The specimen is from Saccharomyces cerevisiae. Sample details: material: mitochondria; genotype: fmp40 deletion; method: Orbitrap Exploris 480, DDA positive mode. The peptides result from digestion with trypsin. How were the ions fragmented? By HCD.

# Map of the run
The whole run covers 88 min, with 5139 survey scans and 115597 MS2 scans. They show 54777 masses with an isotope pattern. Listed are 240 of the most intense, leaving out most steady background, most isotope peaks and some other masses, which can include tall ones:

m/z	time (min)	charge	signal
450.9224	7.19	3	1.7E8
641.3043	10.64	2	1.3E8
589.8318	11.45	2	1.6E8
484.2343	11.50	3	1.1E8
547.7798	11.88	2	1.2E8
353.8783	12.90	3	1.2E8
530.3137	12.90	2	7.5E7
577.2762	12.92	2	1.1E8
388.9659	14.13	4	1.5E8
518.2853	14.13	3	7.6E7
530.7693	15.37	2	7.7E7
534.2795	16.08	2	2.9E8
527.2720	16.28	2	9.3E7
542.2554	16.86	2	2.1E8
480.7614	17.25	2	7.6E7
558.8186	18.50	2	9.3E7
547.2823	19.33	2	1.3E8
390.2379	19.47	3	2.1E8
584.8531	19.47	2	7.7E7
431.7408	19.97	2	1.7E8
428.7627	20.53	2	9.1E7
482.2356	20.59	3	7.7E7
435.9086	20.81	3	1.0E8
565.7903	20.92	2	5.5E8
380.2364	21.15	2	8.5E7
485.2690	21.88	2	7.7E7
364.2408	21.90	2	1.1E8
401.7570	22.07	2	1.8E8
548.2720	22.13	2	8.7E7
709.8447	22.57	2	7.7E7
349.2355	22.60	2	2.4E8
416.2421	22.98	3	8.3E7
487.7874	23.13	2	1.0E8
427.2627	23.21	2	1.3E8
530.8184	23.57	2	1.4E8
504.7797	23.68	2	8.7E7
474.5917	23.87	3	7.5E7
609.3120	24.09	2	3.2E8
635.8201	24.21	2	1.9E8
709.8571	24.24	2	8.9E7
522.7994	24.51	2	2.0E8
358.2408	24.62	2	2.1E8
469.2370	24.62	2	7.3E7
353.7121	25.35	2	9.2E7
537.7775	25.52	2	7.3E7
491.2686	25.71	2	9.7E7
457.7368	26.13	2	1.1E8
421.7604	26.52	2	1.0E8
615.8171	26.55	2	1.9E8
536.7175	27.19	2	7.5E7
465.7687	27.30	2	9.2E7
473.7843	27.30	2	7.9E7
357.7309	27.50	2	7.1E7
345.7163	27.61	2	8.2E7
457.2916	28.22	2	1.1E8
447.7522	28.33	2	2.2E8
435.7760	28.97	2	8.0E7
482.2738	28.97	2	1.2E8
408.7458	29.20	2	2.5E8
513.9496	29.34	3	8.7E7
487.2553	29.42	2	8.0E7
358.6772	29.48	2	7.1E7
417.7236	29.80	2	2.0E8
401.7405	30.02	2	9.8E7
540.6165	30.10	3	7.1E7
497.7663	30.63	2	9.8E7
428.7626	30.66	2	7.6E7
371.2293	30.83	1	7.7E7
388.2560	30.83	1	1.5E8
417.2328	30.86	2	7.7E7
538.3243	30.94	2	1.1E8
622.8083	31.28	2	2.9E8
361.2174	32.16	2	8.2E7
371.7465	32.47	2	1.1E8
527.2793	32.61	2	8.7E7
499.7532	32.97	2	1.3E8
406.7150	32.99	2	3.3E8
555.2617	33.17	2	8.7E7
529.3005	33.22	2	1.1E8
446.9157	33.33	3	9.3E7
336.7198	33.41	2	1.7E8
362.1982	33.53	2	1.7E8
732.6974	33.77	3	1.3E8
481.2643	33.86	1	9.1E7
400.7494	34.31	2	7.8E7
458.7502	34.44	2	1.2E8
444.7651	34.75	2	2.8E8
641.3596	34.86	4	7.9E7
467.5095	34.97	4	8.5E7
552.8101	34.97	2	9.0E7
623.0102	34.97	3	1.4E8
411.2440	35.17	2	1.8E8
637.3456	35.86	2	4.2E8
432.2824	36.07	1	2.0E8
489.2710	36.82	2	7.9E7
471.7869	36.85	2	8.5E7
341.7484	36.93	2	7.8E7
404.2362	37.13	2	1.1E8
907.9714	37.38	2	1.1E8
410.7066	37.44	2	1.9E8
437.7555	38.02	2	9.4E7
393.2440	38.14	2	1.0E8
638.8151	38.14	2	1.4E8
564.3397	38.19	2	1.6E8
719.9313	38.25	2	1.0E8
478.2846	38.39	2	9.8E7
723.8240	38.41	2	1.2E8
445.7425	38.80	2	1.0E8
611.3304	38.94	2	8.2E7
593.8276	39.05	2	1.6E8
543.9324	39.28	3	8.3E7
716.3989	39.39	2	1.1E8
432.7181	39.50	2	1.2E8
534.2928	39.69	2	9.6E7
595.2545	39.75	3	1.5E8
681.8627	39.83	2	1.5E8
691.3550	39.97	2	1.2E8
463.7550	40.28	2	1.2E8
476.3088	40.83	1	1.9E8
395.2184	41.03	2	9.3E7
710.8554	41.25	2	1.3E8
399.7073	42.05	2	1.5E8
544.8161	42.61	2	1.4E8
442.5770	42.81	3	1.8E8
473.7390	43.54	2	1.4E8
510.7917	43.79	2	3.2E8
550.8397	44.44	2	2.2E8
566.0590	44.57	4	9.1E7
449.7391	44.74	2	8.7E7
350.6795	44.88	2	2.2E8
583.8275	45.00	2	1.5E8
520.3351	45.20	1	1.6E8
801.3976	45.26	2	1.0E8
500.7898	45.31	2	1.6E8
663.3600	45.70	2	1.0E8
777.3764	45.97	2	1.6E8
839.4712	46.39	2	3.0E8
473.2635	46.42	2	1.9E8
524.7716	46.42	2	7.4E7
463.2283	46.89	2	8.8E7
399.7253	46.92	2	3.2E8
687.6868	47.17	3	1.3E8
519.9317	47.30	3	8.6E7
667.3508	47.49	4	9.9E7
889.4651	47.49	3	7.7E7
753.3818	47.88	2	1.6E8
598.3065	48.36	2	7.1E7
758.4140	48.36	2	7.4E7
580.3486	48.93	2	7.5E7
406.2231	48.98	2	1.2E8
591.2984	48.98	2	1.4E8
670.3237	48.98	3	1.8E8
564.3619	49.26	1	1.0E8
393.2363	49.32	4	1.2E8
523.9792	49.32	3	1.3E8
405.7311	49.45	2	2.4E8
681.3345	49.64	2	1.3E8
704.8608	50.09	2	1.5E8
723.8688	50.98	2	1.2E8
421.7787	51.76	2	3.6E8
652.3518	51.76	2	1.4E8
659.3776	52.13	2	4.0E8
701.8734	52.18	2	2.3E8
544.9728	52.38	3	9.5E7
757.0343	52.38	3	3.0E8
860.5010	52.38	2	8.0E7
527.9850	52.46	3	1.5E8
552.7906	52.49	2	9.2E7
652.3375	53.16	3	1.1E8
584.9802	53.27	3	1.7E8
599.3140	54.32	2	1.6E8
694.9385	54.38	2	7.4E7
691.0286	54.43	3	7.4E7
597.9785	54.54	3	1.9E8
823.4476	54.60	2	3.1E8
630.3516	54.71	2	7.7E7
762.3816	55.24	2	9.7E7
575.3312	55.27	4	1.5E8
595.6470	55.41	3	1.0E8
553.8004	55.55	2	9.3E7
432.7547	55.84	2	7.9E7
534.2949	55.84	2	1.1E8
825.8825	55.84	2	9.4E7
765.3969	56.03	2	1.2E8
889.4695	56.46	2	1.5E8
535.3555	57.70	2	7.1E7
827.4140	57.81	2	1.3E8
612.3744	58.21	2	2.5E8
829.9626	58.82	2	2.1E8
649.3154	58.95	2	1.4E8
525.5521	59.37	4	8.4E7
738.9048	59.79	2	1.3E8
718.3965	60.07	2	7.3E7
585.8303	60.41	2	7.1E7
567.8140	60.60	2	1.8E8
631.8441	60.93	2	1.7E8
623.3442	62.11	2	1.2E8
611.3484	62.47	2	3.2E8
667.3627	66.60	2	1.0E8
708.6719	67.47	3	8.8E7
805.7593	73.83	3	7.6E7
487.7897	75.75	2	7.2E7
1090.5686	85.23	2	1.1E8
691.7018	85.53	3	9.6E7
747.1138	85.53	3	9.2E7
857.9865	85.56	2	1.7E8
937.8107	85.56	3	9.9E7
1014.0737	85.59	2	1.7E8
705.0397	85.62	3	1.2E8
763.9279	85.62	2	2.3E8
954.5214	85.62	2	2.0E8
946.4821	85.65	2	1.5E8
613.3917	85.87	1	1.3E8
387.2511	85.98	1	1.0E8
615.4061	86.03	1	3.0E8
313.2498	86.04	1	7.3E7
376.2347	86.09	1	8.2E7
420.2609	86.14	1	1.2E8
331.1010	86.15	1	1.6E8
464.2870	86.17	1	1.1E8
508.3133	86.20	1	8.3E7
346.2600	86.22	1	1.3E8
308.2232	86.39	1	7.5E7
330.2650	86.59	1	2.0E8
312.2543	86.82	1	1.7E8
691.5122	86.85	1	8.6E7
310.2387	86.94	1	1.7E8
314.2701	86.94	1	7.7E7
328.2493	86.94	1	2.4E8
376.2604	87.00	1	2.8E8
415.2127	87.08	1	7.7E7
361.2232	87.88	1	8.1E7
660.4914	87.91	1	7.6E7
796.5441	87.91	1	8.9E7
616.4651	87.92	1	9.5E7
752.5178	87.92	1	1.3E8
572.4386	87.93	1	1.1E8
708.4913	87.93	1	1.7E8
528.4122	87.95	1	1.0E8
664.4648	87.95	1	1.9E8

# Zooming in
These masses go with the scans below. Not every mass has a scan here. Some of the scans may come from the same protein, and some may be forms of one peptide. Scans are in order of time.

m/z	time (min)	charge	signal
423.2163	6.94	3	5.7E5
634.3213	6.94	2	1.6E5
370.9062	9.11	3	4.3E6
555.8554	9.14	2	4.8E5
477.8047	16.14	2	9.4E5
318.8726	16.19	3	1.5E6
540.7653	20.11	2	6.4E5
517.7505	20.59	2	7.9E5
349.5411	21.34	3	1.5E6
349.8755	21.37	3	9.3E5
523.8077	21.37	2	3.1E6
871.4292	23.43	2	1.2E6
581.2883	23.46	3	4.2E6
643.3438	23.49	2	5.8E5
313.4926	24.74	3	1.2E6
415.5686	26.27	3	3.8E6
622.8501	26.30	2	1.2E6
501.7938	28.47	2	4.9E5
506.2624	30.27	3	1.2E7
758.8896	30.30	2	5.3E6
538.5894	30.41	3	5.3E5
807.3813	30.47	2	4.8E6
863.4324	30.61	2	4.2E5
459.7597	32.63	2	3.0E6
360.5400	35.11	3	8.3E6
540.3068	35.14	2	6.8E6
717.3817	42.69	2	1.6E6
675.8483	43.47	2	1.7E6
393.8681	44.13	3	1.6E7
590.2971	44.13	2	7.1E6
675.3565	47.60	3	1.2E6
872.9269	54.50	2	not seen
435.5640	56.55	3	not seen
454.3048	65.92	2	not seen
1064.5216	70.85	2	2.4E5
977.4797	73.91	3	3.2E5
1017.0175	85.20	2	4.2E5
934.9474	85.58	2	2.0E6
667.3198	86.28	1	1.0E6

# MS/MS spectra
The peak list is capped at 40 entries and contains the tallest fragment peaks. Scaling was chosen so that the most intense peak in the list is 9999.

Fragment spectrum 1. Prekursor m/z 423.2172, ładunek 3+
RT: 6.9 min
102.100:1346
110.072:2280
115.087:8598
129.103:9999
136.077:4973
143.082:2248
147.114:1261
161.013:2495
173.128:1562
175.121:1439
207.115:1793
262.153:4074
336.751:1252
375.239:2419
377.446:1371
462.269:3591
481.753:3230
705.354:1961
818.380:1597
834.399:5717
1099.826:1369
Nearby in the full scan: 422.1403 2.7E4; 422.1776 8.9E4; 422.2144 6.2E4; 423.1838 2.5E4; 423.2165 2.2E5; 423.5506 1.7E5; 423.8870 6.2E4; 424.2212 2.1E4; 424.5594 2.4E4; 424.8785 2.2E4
Sequences that fit:
1. AAYKEENSISR | 0.99
From: Large ribosomal subunit protein bL27m (MRP7, P12687)
Fragment matches:
115.087 a2
136.077 imm(Y)
143.082 b2
175.121 y1
262.153 y2
375.239 y3
462.269 y4
481.753 y8++
705.354 y6
834.399 y7

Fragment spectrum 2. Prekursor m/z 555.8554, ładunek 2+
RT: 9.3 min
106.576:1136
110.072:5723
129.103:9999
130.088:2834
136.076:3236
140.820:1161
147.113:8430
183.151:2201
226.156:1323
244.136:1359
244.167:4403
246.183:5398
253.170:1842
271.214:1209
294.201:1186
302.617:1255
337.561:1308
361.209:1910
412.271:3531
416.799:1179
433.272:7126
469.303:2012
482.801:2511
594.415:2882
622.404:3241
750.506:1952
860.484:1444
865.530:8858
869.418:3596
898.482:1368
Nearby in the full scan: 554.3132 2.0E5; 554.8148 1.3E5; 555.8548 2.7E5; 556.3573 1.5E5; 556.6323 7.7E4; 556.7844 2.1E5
Sequences that fit:
1. RGVVPIKDVK | 0.99
From: Small ribosomal subunit protein bS16m (MRPS16, Q02608)
Fragment matches:
129.103 y1-H2O
130.088 y1-NH3
147.113 y1
246.183 y2
361.209 y3
412.271 b4
433.272 b8++
482.801 b9++
594.415 a6
622.404 b6
750.506 b7
865.530 b8

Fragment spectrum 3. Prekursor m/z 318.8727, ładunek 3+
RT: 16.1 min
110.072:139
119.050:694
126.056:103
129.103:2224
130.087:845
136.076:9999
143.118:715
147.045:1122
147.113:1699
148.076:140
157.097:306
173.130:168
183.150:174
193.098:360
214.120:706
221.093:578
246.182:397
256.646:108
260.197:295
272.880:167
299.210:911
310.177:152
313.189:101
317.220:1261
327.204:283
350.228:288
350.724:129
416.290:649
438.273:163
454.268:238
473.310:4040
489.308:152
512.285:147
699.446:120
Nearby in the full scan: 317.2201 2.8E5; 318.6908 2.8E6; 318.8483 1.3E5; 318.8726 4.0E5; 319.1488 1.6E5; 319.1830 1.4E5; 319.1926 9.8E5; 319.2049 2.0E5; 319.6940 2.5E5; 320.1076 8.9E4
Sequences that fit:
1. GVVPIKDVK | 0.99
From: Small ribosomal subunit protein bS16m (MRPS16, Q02608)
Fragment matches:
129.103 a2
130.087 y1-NH3
147.113 y1
157.097 b2
246.182 y2
350.228 y6++
454.268 int. PIKD
489.308 y4
699.446 y6

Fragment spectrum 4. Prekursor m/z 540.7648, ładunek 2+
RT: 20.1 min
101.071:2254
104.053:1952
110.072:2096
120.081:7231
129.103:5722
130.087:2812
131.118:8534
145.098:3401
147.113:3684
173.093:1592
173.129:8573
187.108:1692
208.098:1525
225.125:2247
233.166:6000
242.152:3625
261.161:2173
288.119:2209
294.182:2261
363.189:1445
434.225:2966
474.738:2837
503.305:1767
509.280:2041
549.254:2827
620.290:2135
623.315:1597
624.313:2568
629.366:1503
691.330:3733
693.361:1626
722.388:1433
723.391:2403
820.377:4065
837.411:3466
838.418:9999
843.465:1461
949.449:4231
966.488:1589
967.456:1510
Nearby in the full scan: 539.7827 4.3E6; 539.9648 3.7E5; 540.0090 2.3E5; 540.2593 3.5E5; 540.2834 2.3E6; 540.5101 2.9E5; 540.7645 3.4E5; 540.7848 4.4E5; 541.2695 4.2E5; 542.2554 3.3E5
Sequences that fit:
1. LFEAAN(deam)ASEK | 0.99
From: Large ribosomal subunit protein mL40 (MRPL28, P36527)
Fragment matches:
120.081 imm(F)
129.103 y1-H2O
130.087 y1-NH3
147.113 y1
233.166 a2
261.161 b2
288.119 int. ASE
363.189 y3
434.225 y4
549.254 y5
620.290 y6
691.330 y7
820.377 y8

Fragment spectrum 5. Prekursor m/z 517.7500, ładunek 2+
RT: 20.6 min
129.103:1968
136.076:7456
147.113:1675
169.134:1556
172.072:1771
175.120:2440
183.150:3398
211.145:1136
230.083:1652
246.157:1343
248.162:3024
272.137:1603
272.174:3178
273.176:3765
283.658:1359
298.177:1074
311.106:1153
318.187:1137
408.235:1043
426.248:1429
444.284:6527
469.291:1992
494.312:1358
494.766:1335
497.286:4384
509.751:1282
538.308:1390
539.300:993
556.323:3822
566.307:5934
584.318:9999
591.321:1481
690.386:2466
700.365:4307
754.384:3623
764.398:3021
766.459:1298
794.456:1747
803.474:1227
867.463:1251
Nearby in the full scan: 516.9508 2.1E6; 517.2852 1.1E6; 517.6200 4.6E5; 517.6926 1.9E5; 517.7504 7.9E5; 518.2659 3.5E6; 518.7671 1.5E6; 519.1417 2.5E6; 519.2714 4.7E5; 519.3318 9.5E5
Sequences that fit:
1. NGYPIEDAR | 0.98
From: Large ribosomal subunit protein bL27m (MRP7, P12687)
Fragment matches:
136.076 imm(Y)
172.072 b2
175.120 y1
246.157 y2
700.365 y6
Likely also present: RPATASPLYM(ox)PVTK, 3+, precursor 516.62. Ions: y1 147.113, y2 248.162, b4 426.248, y4 444.284, b5 497.286, b6 584.318, y5 591.321, y6 754.384, b8 794.456, y7 867.463

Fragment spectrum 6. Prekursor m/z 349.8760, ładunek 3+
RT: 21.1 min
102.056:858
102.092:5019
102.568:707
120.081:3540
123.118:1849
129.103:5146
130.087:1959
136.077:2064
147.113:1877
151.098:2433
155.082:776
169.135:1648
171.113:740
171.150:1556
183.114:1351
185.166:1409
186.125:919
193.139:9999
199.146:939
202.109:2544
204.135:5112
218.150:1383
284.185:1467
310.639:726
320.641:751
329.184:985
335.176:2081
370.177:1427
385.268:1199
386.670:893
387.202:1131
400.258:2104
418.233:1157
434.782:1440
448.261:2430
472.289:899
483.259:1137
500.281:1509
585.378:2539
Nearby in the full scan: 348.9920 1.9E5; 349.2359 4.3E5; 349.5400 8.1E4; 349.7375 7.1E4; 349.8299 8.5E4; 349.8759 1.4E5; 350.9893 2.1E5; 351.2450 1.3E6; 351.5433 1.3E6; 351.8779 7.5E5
Sequences that fit:
1. KGSNLVLMGK picked at isotope +1 | 0.99
From: Probable electron transfer flavoprotein subunit beta (CIR1, P42940)
Fragment matches:
129.103 y1-H2O
130.087 y1-NH3
147.113 y1
186.125 b2
204.135 y2
335.176 y3
370.177 b4-NH3
387.202 b4
448.261 y4
472.289 a5
483.259 b5-NH3
500.281 b5

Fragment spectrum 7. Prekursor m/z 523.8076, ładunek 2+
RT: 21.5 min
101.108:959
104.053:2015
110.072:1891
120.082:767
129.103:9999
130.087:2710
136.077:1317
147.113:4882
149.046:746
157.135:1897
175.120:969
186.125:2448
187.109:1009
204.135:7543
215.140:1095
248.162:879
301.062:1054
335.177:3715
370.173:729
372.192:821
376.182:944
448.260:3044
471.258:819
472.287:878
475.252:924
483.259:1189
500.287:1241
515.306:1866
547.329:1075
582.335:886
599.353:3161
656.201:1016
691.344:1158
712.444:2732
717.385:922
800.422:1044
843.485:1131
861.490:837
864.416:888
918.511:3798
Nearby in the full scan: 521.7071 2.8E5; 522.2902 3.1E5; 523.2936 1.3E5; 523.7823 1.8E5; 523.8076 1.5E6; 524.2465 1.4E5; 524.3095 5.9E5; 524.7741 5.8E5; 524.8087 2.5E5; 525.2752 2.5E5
Sequences that fit:
1. KGSNLVLMGK | 0.99
From: Probable electron transfer flavoprotein subunit beta (CIR1, P42940)
Fragment matches:
101.108 a1
104.053 imm(M)
129.103 y1-H2O
130.087 y1-NH3
147.113 y1
186.125 b2
187.109 y2-NH3
204.135 y2
335.177 y3
370.173 b4-NH3
372.192 int. GSNL
448.260 y4
472.287 a5
483.259 b5-NH3
500.287 b5
547.329 y5
599.353 b6
712.444 b7
843.485 b8
861.490 y8
918.511 y9
Likely also present: ALM(ox)EIVNDK, 2+, precursor 524.77. Ions: y3 376.182, y4 475.252, y6 717.385, y7 864.416

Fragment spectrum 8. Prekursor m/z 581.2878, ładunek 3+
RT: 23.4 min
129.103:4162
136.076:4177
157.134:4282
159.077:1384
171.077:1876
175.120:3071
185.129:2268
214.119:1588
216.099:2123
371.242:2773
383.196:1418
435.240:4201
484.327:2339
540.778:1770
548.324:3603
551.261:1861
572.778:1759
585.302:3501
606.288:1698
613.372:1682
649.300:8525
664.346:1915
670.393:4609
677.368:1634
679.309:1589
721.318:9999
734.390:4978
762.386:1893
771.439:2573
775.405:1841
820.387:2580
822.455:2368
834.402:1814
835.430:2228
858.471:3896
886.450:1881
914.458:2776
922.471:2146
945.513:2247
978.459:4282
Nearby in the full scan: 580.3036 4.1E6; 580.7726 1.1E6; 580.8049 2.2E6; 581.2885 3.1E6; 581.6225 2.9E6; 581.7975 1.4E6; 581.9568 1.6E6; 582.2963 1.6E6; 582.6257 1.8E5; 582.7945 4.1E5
Sequences that fit:
1. KYEGQDVSTGEIIM(ox)R | 0.99
From: Large ribosomal subunit protein bL27m (MRP7, P12687)
Fragment matches:
136.076 imm(Y)
175.120 y1
371.242 y3-CH4SO
435.240 y3
484.327 y4-CH4SO
548.324 y4
606.288 b5
613.372 y5-CH4SO
670.393 y6-CH4SO
677.368 y5
721.318 b6
734.390 y6
771.439 y7-CH4SO
820.387 b7
835.430 y7
858.471 y8-CH4SO
922.471 y8

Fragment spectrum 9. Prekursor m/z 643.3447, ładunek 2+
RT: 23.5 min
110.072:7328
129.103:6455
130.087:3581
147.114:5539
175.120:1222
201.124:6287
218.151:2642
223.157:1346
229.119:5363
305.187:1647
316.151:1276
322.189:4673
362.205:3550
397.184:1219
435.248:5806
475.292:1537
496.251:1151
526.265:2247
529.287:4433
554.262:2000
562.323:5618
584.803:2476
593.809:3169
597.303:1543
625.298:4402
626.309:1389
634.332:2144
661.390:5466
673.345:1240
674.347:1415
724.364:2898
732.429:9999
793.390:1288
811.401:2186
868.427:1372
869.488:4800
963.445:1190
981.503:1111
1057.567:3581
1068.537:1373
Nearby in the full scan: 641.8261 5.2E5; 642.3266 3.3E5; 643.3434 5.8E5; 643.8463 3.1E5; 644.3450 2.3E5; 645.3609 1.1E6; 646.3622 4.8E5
Sequences that fit:
1. VESTHAVSIGSAK | 0.99
From: Probable electron transfer flavoprotein subunit beta (CIR1, P42940)
Fragment matches:
110.072 imm(H)
129.103 y1-H2O
130.087 y1-NH3
147.114 y1
201.124 a2
218.151 y2
229.119 b2
305.187 y3
316.151 b3
362.205 y4
397.184 int. STHA
435.248 y9++
475.292 y5
526.265 a5
529.287 y11++
554.262 b5
562.323 y6
584.803 y12-H2O++
593.809 y12++
597.303 a6
625.298 b6
661.390 y7
724.364 b7
732.429 y8
793.390 b8-H2O
811.401 b8
869.488 y9
981.503 b10
1057.567 y11
1068.537 b11

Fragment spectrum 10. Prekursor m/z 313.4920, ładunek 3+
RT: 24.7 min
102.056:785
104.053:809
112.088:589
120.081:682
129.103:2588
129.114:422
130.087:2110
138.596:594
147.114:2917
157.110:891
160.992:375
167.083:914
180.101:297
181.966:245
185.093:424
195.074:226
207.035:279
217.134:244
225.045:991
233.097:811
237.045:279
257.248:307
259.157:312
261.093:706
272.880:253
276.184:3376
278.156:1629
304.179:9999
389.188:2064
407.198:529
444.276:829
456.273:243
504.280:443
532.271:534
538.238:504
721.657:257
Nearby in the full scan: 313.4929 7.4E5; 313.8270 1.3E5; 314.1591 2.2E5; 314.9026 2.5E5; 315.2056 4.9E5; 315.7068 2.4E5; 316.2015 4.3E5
Sequences that fit:
1. RFPMEMK | 0.99
From: Large ribosomal subunit protein mL40 (MRPL28, P36527)
Fragment matches:
102.056 imm(E)
104.053 imm(M)
112.088 imm(R-NH3)
120.081 imm(F)
129.103 y1-H2O
129.114 a1
130.087 y1-NH3
147.114 y1
233.097 int. ME-CO
261.093 int. ME
276.184 a2
278.156 y2
304.179 b2
389.188 y3-H2O
407.198 y3
504.280 a4
532.271 b4
538.238 y4

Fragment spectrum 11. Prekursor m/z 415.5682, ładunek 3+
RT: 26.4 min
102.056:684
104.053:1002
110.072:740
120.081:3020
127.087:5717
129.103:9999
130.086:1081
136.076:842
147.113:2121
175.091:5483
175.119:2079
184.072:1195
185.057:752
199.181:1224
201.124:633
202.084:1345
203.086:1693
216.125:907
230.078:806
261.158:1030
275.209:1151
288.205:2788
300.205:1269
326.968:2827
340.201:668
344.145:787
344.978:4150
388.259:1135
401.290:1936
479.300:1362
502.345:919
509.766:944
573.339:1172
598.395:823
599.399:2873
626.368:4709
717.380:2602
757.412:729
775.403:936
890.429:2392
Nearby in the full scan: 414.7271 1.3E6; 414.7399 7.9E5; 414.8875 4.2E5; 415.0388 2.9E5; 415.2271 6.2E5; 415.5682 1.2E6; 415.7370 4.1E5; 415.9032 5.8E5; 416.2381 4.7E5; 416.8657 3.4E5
Sequences that fit:
1. LLKDSDGDILR | 0.99
From: Large ribosomal subunit protein mL43 (MRPL51, Q06090)
Fragment matches:
175.119 y1
199.181 a2
288.205 y2
401.290 y3
509.766 y9++
573.339 y5
775.403 y7
890.429 y8

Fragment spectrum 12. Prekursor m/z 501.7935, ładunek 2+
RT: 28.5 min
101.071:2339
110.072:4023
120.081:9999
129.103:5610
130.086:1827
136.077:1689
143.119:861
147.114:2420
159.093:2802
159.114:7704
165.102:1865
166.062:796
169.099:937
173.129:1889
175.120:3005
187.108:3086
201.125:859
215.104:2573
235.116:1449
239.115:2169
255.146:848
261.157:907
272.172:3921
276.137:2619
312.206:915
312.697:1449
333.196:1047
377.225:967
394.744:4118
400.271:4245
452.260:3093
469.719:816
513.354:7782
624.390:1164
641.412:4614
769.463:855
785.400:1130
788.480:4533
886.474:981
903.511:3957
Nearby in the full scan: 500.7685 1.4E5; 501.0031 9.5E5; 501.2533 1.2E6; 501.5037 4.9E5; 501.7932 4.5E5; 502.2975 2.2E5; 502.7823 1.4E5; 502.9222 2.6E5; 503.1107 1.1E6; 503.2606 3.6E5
Sequences that fit:
1. VDFQIKPR | 0.99
From: Probable electron transfer flavoprotein subunit beta (CIR1, P42940)
Fragment matches:
101.071 imm(Q)
120.081 imm(F)
175.120 y1
187.108 a2
215.104 b2
255.146 y2-NH3
272.172 y2
276.137 int. FQ
312.697 y5-NH3++
394.744 y6++
400.271 y3
452.260 y7++
513.354 y4
624.390 y5-NH3
641.412 y5
788.480 y6
886.474 y7-NH3
903.511 y7

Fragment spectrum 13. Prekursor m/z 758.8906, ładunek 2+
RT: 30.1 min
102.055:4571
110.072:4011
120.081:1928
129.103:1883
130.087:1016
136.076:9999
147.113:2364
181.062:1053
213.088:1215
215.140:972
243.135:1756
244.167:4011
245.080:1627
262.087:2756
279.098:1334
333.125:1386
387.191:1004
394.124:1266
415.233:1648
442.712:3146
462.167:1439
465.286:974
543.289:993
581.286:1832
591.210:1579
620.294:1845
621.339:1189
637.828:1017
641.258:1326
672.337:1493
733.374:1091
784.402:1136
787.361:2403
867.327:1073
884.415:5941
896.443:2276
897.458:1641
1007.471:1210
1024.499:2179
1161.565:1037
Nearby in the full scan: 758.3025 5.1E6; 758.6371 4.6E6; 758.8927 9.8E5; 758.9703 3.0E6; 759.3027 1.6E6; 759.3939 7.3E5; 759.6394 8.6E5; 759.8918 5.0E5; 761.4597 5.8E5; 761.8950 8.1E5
Sequences that fit:
1. LELHQYISEQEK | 0.99
From: Large ribosomal subunit protein bL27m (MRP7, P12687)
Fragment matches:
102.055 imm(E)
110.072 imm(H)
129.103 y1-H2O
130.087 y1-NH3
136.076 imm(Y)
147.113 y1
215.140 a2
243.135 b2
387.191 y3-NH3
581.286 y9++
620.294 y5
621.339 b5
637.828 y10++
733.374 y6
784.402 b6
896.443 y7
1007.471 y8-NH3
1024.499 y8
1161.565 y9

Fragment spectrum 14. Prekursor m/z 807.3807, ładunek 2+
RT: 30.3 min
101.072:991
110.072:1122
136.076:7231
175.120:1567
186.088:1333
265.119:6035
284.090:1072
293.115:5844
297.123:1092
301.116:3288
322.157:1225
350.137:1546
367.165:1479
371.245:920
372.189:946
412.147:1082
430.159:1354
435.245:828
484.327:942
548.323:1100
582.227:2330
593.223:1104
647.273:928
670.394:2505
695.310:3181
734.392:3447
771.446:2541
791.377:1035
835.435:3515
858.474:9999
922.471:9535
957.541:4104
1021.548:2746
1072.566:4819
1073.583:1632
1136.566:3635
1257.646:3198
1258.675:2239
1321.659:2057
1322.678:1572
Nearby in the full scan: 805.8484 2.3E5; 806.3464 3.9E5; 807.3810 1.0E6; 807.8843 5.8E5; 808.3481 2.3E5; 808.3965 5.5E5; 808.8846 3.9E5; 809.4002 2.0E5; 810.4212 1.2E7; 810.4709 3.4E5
Compared with scan 8, this peptide measures about 128.09 Da lighter. Recurring here: that scan's y1, y3, y4, y6, y7 and y8. Moved by the same mass: that scan's b6 to 593.223 (b5 here).
Sequences that fit:
1. YEGQDVSTGEIIM(ox)R | 0.99
From: Large ribosomal subunit protein bL27m (MRP7, P12687)
Fragment matches:
101.072 imm(Q)
136.076 imm(Y)
175.120 y1
186.088 int. GQ
265.119 a2
293.115 b2
301.116 int. GQD
322.157 y2
350.137 b3
371.245 y3-CH4SO
430.159 int. EGQD
435.245 y3
484.327 y4-CH4SO
548.323 y4
593.223 b5
670.394 y6-CH4SO
734.392 y6
771.446 y7-CH4SO
835.435 y7
858.474 y8-CH4SO
922.471 y8
957.541 y9-CH4SO
1021.548 y9
1072.566 y10-CH4SO
1136.566 y10
1257.646 y12-CH4SO
1321.659 y12

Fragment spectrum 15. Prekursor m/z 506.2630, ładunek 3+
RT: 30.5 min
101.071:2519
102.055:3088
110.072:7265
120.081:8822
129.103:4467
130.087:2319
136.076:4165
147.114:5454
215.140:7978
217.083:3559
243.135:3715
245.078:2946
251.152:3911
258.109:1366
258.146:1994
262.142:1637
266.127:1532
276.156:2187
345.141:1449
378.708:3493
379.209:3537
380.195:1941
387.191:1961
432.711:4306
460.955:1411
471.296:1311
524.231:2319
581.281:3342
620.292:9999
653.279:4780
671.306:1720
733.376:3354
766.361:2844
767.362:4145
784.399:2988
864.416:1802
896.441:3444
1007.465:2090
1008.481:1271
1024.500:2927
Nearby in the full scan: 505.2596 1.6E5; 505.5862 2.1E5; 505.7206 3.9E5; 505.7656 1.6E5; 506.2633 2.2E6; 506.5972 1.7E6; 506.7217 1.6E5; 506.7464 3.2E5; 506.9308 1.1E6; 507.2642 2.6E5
The same neutral mass as scan 13, at another charge and at about the same time. The peaks in common include scan 13's b2, b6, y1, y5, y6, y7, y8 and y9++.
Sequences that fit:
1. LELHQYISEQEK | 0.99
From: Large ribosomal subunit protein bL27m (MRP7, P12687)
Fragment matches:
101.071 imm(Q)
102.055 imm(E)
110.072 imm(H)
129.103 y1-H2O
130.087 y1-NH3
136.076 imm(Y)
147.114 y1
215.140 a2
217.083 int. SE
243.135 b2
251.152 int. LH
258.109 int. EQ
258.146 y2-H2O
266.127 int. HQ
276.156 y2
345.141 int. SEQ
379.209 int. LHQ
380.195 int. ELH
387.191 y3-NH3
581.281 y9++
620.292 y5
733.376 y6
784.399 b6
896.441 y7
1007.465 y8-NH3
1024.500 y8

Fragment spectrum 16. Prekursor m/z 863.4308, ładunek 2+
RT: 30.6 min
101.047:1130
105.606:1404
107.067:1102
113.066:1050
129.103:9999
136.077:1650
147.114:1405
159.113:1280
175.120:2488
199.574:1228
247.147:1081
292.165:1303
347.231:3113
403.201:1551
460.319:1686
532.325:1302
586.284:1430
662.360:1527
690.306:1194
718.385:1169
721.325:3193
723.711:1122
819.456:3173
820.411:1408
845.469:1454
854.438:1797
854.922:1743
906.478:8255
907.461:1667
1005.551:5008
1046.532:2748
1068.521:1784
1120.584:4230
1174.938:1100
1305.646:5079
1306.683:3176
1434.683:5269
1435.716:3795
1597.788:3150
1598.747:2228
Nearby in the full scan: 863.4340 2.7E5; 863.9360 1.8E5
Compared with scan 8, the neutral mass is about 15.99 Da lighter. Shared peaks include that scan's b6 and y1. Moved by the same mass: scan 8's y4 to 532.325, y6 to 718.385, y8 to 906.478.
Sequences that fit:
1. KYEGQDVSTGEIIMR | 0.99
From: Large ribosomal subunit protein bL27m (MRP7, P12687)
Fragment matches:
136.077 imm(Y)
175.120 y1
292.165 b2
403.201 b3-H2O
532.325 y4
718.385 y6
721.325 b6
854.438 precursor-H2O++
854.922 precursor-NH3++
906.478 y8
1005.551 y9
1120.584 y10
1305.646 y12
1434.683 y13

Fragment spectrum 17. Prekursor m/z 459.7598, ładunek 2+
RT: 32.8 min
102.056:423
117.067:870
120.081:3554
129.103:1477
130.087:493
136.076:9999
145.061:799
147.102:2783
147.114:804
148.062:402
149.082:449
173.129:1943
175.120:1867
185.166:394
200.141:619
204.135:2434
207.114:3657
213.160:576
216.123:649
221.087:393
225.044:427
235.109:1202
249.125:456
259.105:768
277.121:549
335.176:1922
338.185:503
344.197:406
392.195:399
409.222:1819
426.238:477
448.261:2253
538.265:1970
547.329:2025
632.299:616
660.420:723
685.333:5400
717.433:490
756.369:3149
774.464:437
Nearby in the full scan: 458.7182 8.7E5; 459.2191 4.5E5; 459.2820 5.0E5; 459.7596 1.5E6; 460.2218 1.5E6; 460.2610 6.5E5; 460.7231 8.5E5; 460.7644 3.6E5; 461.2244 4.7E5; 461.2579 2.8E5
Relative to scan 7, this peptide measures about 128.10 Da lighter. Recurring here: that scan's y1, y2, y3, y4 and y5.
Sequences that fit:
1. GSNLVLMGK | 0.99
From: Probable electron transfer flavoprotein subunit beta (CIR1, P42940)
Fragment matches:
117.067 a2
129.103 y1-H2O
130.087 y1-NH3
145.061 b2
147.114 y1
204.135 y2
216.123 y4-NH3++
259.105 b3
335.176 y3
448.261 y4
547.329 y5
660.420 y6
774.464 y7

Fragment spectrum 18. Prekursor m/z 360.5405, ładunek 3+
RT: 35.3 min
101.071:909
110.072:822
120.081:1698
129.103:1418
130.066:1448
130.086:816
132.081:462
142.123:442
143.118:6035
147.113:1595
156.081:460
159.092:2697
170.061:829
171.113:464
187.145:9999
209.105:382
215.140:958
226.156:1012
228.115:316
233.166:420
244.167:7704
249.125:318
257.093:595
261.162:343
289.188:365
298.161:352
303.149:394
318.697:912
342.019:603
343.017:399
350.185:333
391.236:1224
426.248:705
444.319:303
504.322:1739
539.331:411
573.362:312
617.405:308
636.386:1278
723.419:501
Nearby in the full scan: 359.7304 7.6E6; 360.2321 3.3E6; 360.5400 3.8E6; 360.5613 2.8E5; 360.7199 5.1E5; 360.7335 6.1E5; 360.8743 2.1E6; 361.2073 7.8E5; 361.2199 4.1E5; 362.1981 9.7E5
Sequences that fit:
1. GIWSPLHAAK | 0.99
From: Large ribosomal subunit protein mL43 (MRPL51, Q06090)
Fragment matches:
110.072 imm(H)
129.103 y1-H2O
130.086 y1-NH3
143.118 a2
147.113 y1
159.092 imm(W)
171.113 b2
289.188 y3
318.697 y6++
426.248 y4
539.331 y5
636.386 y6
723.419 y7

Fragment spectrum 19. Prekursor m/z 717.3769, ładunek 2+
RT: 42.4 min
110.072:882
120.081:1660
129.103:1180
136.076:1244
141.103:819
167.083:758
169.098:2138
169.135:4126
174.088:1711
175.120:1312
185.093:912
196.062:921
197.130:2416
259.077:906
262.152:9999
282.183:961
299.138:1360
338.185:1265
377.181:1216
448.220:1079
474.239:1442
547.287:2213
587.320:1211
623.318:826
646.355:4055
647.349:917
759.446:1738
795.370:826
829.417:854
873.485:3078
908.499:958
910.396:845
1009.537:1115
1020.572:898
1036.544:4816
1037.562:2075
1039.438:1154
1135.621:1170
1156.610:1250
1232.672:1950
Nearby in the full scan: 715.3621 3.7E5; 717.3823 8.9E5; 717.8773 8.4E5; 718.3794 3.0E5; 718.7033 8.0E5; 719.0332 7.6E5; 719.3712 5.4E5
Sequences that fit:
1. NSPVYNIVVAN(deam)SR | 0.99
From: Small ribosomal subunit protein bS16m (MRPS16, Q02608)
Fragment matches:
136.076 imm(Y)
167.083 int. SP-H2O
169.135 int. PV-CO
174.088 a2
175.120 y1
185.093 int. SP
197.130 int. PV
262.152 y2
299.138 b3
377.181 y3
448.220 y4
474.239 int. PVYN
547.287 y5
587.320 int. PVYNI
646.355 y6
759.446 y7
873.485 y8
1036.544 y9
1135.621 y10
1232.672 y11

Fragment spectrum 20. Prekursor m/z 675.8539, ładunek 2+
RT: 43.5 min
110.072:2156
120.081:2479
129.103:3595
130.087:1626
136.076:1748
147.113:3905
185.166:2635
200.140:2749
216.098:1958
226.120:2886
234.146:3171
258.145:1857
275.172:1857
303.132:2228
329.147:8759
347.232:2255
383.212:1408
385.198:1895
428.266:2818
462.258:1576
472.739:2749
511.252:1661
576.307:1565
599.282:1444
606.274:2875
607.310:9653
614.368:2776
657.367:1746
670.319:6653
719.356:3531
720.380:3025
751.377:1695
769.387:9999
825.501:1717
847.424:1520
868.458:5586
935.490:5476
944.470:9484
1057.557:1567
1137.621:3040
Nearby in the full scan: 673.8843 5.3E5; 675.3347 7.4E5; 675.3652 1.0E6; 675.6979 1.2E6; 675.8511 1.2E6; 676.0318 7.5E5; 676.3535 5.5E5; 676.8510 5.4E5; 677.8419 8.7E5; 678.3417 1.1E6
Sequences that fit:
1. TSNISQIPDFTK | 0.90
From: [Pyruvate dehydrogenase (acetyl-transferring)] kinase 2, mitochondrial (PKP2, P53170)
Fragment matches:
120.081 imm(F)
129.103 y1-H2O
130.087 y1-NH3
147.113 y1
303.132 b3
607.310 y5
935.490 y8
Likely also present: THTSTAAVVVLPQIGDESAK, 3+, precursor 675.37. Ions: b6 599.282, y6 606.274, b7 670.319, y7 719.356, b8 769.387, y8 847.424, b9 868.458, y9 944.470, y10 1057.557

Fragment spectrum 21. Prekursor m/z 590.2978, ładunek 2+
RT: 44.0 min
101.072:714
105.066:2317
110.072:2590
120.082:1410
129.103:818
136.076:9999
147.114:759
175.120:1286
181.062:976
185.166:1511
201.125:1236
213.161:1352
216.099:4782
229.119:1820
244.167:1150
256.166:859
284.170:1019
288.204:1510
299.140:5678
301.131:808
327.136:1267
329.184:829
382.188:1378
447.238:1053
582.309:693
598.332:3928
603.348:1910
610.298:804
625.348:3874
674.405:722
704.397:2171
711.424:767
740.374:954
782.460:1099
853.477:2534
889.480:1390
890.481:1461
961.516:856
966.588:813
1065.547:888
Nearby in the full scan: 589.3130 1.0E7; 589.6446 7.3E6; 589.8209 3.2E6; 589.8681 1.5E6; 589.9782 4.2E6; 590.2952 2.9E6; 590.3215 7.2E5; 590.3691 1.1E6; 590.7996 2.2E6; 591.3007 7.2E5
Sequences that fit:
1. YYLDPFHPK | 0.99
From: Large ribosomal subunit protein bL27m (MRP7, P12687)
Fragment matches:
110.072 imm(H)
120.082 imm(F)
129.103 y1-H2O
136.076 imm(Y)
147.114 y1
244.167 y2
299.140 a2
327.136 b2
382.188 int. PFH
625.348 y5
740.374 y6

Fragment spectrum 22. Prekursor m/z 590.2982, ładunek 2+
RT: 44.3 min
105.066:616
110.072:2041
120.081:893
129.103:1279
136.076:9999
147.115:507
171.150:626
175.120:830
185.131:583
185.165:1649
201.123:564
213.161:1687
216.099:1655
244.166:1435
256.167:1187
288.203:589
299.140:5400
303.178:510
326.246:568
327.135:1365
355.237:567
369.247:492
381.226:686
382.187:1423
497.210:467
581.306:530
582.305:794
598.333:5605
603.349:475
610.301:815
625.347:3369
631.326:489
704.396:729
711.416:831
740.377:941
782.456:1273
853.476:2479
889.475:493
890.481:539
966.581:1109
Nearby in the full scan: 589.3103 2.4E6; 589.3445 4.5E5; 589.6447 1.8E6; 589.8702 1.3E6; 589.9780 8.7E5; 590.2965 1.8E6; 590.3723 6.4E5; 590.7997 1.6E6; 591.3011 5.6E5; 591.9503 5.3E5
Same precursor as scan 21 and at about the same time. Recurring here: scan 21's b2, y1, y2, y5 and y6.
Sequences that fit:
1. YYLDPFHPK | 0.99
From: Large ribosomal subunit protein bL27m (MRP7, P12687)
Fragment matches:
110.072 imm(H)
120.081 imm(F)
129.103 y1-H2O
136.076 imm(Y)
147.115 y1
244.166 y2
299.140 a2
327.135 b2
381.226 y3
382.187 int. PFH
625.347 y5
740.377 y6
Likely also present: LVLAAIPPTQR, 2+, precursor 589.87. Ions: y1 175.120, b2 213.161, y2 303.178, b3 326.246, y5 598.333, y6 711.416, y7 782.456, y9 966.581

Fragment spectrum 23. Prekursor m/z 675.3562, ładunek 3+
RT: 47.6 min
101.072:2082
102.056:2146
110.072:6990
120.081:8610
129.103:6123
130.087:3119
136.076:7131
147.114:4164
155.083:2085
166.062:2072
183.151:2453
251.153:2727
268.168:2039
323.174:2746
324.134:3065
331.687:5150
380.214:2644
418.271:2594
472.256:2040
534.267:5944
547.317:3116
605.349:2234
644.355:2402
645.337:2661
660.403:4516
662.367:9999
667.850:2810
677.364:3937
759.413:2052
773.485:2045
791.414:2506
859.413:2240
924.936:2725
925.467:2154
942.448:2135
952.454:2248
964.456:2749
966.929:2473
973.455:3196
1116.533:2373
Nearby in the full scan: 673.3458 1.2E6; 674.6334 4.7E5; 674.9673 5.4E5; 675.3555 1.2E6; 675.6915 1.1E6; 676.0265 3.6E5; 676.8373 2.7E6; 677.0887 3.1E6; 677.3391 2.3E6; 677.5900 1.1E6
Sequences that fit:
1. LPGLQTVSIYDEVHSHTK | 0.60
From: [Pyruvate dehydrogenase (acetyl-transferring)] kinase 2, mitochondrial (PKP2, P53170), if the peptide is right
Fragment matches:
101.072 imm(Q)
102.056 imm(E)
110.072 imm(H)
129.103 y1-H2O
130.087 y1-NH3
136.076 imm(Y)
147.114 y1
183.151 a2
268.168 b3
472.256 y4
952.454 y8

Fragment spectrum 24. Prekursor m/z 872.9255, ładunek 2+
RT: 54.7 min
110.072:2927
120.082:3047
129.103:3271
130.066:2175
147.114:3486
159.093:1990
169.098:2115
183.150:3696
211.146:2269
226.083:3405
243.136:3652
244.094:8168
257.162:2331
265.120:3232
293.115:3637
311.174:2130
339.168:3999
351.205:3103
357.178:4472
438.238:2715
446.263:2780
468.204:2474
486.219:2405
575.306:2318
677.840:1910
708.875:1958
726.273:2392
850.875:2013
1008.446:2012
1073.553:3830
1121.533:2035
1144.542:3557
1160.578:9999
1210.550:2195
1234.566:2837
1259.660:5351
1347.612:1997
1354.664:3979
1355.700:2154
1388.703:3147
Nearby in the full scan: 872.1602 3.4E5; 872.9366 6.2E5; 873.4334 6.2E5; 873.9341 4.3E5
Sequences that fit:
1. AGGVLHDDENLWSFGK | 0.90
From: [Pyruvate dehydrogenase (acetyl-transferring)] kinase 2, mitochondrial (PKP2, P53170)
Fragment matches:
110.072 imm(H)
120.082 imm(F)
129.103 y1-H2O
147.114 y1
159.093 imm(W)
351.205 y3
438.238 y4
1008.446 b10
1121.533 b11
1210.550 y10
1347.612 y11
Likely also present: ENLEVSGENVVEADLK, 2+, precursor 872.94. Ions: b2 244.094, b3 357.178, y4 446.263, y5 575.306, y10 1073.553, y12 1259.660, y13 1388.703

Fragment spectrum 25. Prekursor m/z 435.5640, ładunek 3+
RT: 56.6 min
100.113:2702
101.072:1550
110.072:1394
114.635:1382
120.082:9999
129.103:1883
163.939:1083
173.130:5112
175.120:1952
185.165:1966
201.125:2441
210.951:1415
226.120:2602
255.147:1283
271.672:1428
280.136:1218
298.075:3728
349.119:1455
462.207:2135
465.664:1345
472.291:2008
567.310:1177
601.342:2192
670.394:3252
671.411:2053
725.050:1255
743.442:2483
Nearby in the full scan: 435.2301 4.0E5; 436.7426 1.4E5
Sequences that fit:
1. SM(ox)NLLQELSPR picked at isotope +1 | 0.99
From: Large ribosomal subunit protein mL40 (MRPL28, P36527)
Fragment matches:
101.072 imm(Q)
175.120 y1
255.147 y2-NH3
349.119 b3
462.207 b4
472.291 y4
601.342 y5

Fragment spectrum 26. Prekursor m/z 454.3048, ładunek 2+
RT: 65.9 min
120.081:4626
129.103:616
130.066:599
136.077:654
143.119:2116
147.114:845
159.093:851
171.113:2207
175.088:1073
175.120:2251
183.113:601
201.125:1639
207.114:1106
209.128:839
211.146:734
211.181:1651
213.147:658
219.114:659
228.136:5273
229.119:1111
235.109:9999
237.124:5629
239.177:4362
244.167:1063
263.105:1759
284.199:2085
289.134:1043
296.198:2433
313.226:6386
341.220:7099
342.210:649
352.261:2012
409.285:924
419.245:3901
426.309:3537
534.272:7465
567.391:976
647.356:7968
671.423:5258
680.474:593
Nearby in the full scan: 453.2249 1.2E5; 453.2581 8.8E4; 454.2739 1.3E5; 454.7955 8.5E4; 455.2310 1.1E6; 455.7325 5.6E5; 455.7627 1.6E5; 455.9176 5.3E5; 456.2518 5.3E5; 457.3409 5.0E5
Sequences that fit: no confident match

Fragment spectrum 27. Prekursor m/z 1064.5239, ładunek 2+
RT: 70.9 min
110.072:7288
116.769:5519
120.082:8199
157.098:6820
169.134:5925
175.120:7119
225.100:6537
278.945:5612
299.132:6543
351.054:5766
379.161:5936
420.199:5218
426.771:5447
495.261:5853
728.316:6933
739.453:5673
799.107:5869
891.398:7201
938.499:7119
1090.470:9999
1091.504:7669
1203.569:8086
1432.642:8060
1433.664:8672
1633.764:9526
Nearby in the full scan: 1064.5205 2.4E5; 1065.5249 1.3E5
Sequences that fit:
1. SPNPVSLTQ(deam)LAQYYDDSTK | 0.50
2. SPNPVSLTQLAQYYDDSTK picked at isotope +1 | 0.35
A deamidated peptide is hard to tell from a heavier isotope of the unmodified one.
From: [Pyruvate dehydrogenase (acetyl-transferring)] kinase 2, mitochondrial (PKP2, P53170)
Fragment matches (top candidate):
157.098 a2
299.132 b3
379.161 b4-NH3
495.261 b5
728.316 y6
891.398 y7
1090.470 y9
1203.569 y10
1433.664 y12
1633.764 y14

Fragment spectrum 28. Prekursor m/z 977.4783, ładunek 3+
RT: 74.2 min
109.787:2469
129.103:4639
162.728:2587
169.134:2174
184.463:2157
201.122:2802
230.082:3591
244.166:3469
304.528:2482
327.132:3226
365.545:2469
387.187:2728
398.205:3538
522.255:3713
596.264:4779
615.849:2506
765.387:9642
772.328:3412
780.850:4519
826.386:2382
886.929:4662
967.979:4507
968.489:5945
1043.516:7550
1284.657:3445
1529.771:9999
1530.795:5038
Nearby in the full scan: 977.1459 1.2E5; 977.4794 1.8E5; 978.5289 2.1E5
Sequences that fit: no confident match

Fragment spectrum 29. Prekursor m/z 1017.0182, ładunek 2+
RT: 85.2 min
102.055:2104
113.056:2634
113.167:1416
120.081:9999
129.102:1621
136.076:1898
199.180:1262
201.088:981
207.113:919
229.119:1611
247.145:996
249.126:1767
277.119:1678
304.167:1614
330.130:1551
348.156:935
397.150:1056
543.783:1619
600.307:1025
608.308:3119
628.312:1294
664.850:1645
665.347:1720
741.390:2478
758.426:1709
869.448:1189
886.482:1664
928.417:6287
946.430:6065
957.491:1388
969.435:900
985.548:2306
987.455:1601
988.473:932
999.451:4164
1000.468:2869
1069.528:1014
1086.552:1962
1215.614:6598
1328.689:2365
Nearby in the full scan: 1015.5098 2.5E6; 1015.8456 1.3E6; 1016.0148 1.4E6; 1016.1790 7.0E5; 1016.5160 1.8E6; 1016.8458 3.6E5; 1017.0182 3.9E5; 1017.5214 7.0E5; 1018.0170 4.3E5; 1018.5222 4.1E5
Sequences that fit: unidentified

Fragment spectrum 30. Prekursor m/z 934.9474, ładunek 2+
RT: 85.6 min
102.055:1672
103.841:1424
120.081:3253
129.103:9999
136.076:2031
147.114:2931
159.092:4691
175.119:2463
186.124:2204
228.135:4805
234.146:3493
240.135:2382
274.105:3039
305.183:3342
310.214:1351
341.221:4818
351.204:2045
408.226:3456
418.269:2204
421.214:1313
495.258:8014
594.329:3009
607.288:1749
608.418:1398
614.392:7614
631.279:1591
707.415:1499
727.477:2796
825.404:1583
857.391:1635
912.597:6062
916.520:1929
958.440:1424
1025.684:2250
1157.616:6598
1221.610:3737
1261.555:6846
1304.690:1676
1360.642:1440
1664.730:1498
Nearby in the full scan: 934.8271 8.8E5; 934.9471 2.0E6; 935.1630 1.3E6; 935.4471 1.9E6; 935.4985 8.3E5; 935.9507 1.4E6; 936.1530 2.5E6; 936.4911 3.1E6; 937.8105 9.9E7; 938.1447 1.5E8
Sequences that fit:
1. WGQEFPWIQFEVM(ox)R | 0.60
From: Large ribosomal subunit protein mL43 (MRPL51, Q06090), if the peptide is right
Fragment matches:
102.055 imm(E)
120.081 imm(F)
159.092 imm(W)
175.119 y1
825.404 y6
1157.616 y9-CH4SO
1221.610 y9

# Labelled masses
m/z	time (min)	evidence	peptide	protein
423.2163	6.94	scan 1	AAYKEENSISR	MRP7
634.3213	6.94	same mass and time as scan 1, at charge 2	AAYKEENSISR	MRP7
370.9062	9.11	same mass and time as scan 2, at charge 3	RGVVPIKDVK	MRPS16
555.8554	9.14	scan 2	RGVVPIKDVK	MRPS16
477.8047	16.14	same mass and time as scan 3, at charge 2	GVVPIKDVK	MRPS16
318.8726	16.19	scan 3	GVVPIKDVK	MRPS16
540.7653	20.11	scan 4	LFEAAN(deam)ASEK	MRPL28
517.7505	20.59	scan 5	NGYPIEDAR	MRP7
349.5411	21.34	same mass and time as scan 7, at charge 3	KGSNLVLMGK	CIR1
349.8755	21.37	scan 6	KGSNLVLMGK picked at isotope +1	CIR1
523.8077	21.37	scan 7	KGSNLVLMGK	CIR1
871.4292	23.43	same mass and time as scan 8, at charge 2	KYEGQDVSTGEIIM(ox)R	MRP7
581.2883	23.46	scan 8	KYEGQDVSTGEIIM(ox)R	MRP7
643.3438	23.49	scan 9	VESTHAVSIGSAK	CIR1
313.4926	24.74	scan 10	RFPMEMK	MRPL28
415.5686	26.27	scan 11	LLKDSDGDILR	MRPL51
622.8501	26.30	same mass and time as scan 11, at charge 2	LLKDSDGDILR	MRPL51
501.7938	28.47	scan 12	VDFQIKPR	CIR1
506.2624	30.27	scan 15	LELHQYISEQEK	MRP7
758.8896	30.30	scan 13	LELHQYISEQEK	MRP7
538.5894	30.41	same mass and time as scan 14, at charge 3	YEGQDVSTGEIIM(ox)R	MRP7
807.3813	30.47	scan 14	YEGQDVSTGEIIM(ox)R	MRP7
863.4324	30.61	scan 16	KYEGQDVSTGEIIMR	MRP7
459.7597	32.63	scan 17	GSNLVLMGK	CIR1
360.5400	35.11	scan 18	GIWSPLHAAK	MRPL51
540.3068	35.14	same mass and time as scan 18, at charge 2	GIWSPLHAAK	MRPL51
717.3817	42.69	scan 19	NSPVYNIVVAN(deam)SR	MRPS16
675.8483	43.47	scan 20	TSNISQIPDFTK	PKP2
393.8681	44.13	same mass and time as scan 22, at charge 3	YYLDPFHPK	MRP7
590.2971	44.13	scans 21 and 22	YYLDPFHPK	MRP7
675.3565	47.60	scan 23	LPGLQTVSIYDEVHSHTK (uncertain)	PKP2, if the peptide is right
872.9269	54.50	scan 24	AGGVLHDDENLWSFGK	PKP2
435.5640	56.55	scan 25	SM(ox)NLLQELSPR picked at isotope +1	MRPL28
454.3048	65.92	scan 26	not assigned	-
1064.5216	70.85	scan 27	SPNPVSLTQ(deam)LAQYYDDSTK (uncertain)	PKP2
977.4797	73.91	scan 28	not assigned	-
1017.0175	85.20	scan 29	not assigned	-
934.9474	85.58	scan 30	WGQEFPWIQFEVM(ox)R (uncertain)	MRPL51, if the peptide is right
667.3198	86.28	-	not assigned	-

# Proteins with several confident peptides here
- Scans 1, 5, 8, 13, 14, 15, 16, 21 and 22: 6 peptides of Large ribosomal subunit protein bL27m (MRP7, P12687). These scans cover residues 51-65, 95-103, 139-149, 207-215 and 264-275 of its 371 residues.
- Scans 2, 3 and 19: 3 peptides of Small ribosomal subunit protein bS16m (MRPS16, Q02608). These scans cover residues 17-29 and 57-66 of its 121 residues.
- Scans 4, 10 and 25: 3 peptides of Large ribosomal subunit protein mL40 (MRPL28, P36527). These scans cover residues 101-121 and 124-130 of its 147 residues.
- Scans 6, 7, 9, 12 and 17: 4 peptides of Probable electron transfer flavoprotein subunit beta (CIR1, P42940). These scans cover residues 17-24, 63-75 and 118-127 of its 261 residues.
- Scans 11 and 18: 2 peptides of Large ribosomal subunit protein mL43 (MRPL51, Q06090). These scans cover residues 100-110 and 127-136 of its 140 residues. Scan 30 may belong here too.
- Scans 20, 24 and 27: 3 peptides of [Pyruvate dehydrogenase (acetyl-transferring)] kinase 2, mitochondrial (PKP2, P53170). These scans cover residues 17-28, 76-94 and 343-358 of its 491 residues. Scan 23 may belong here too.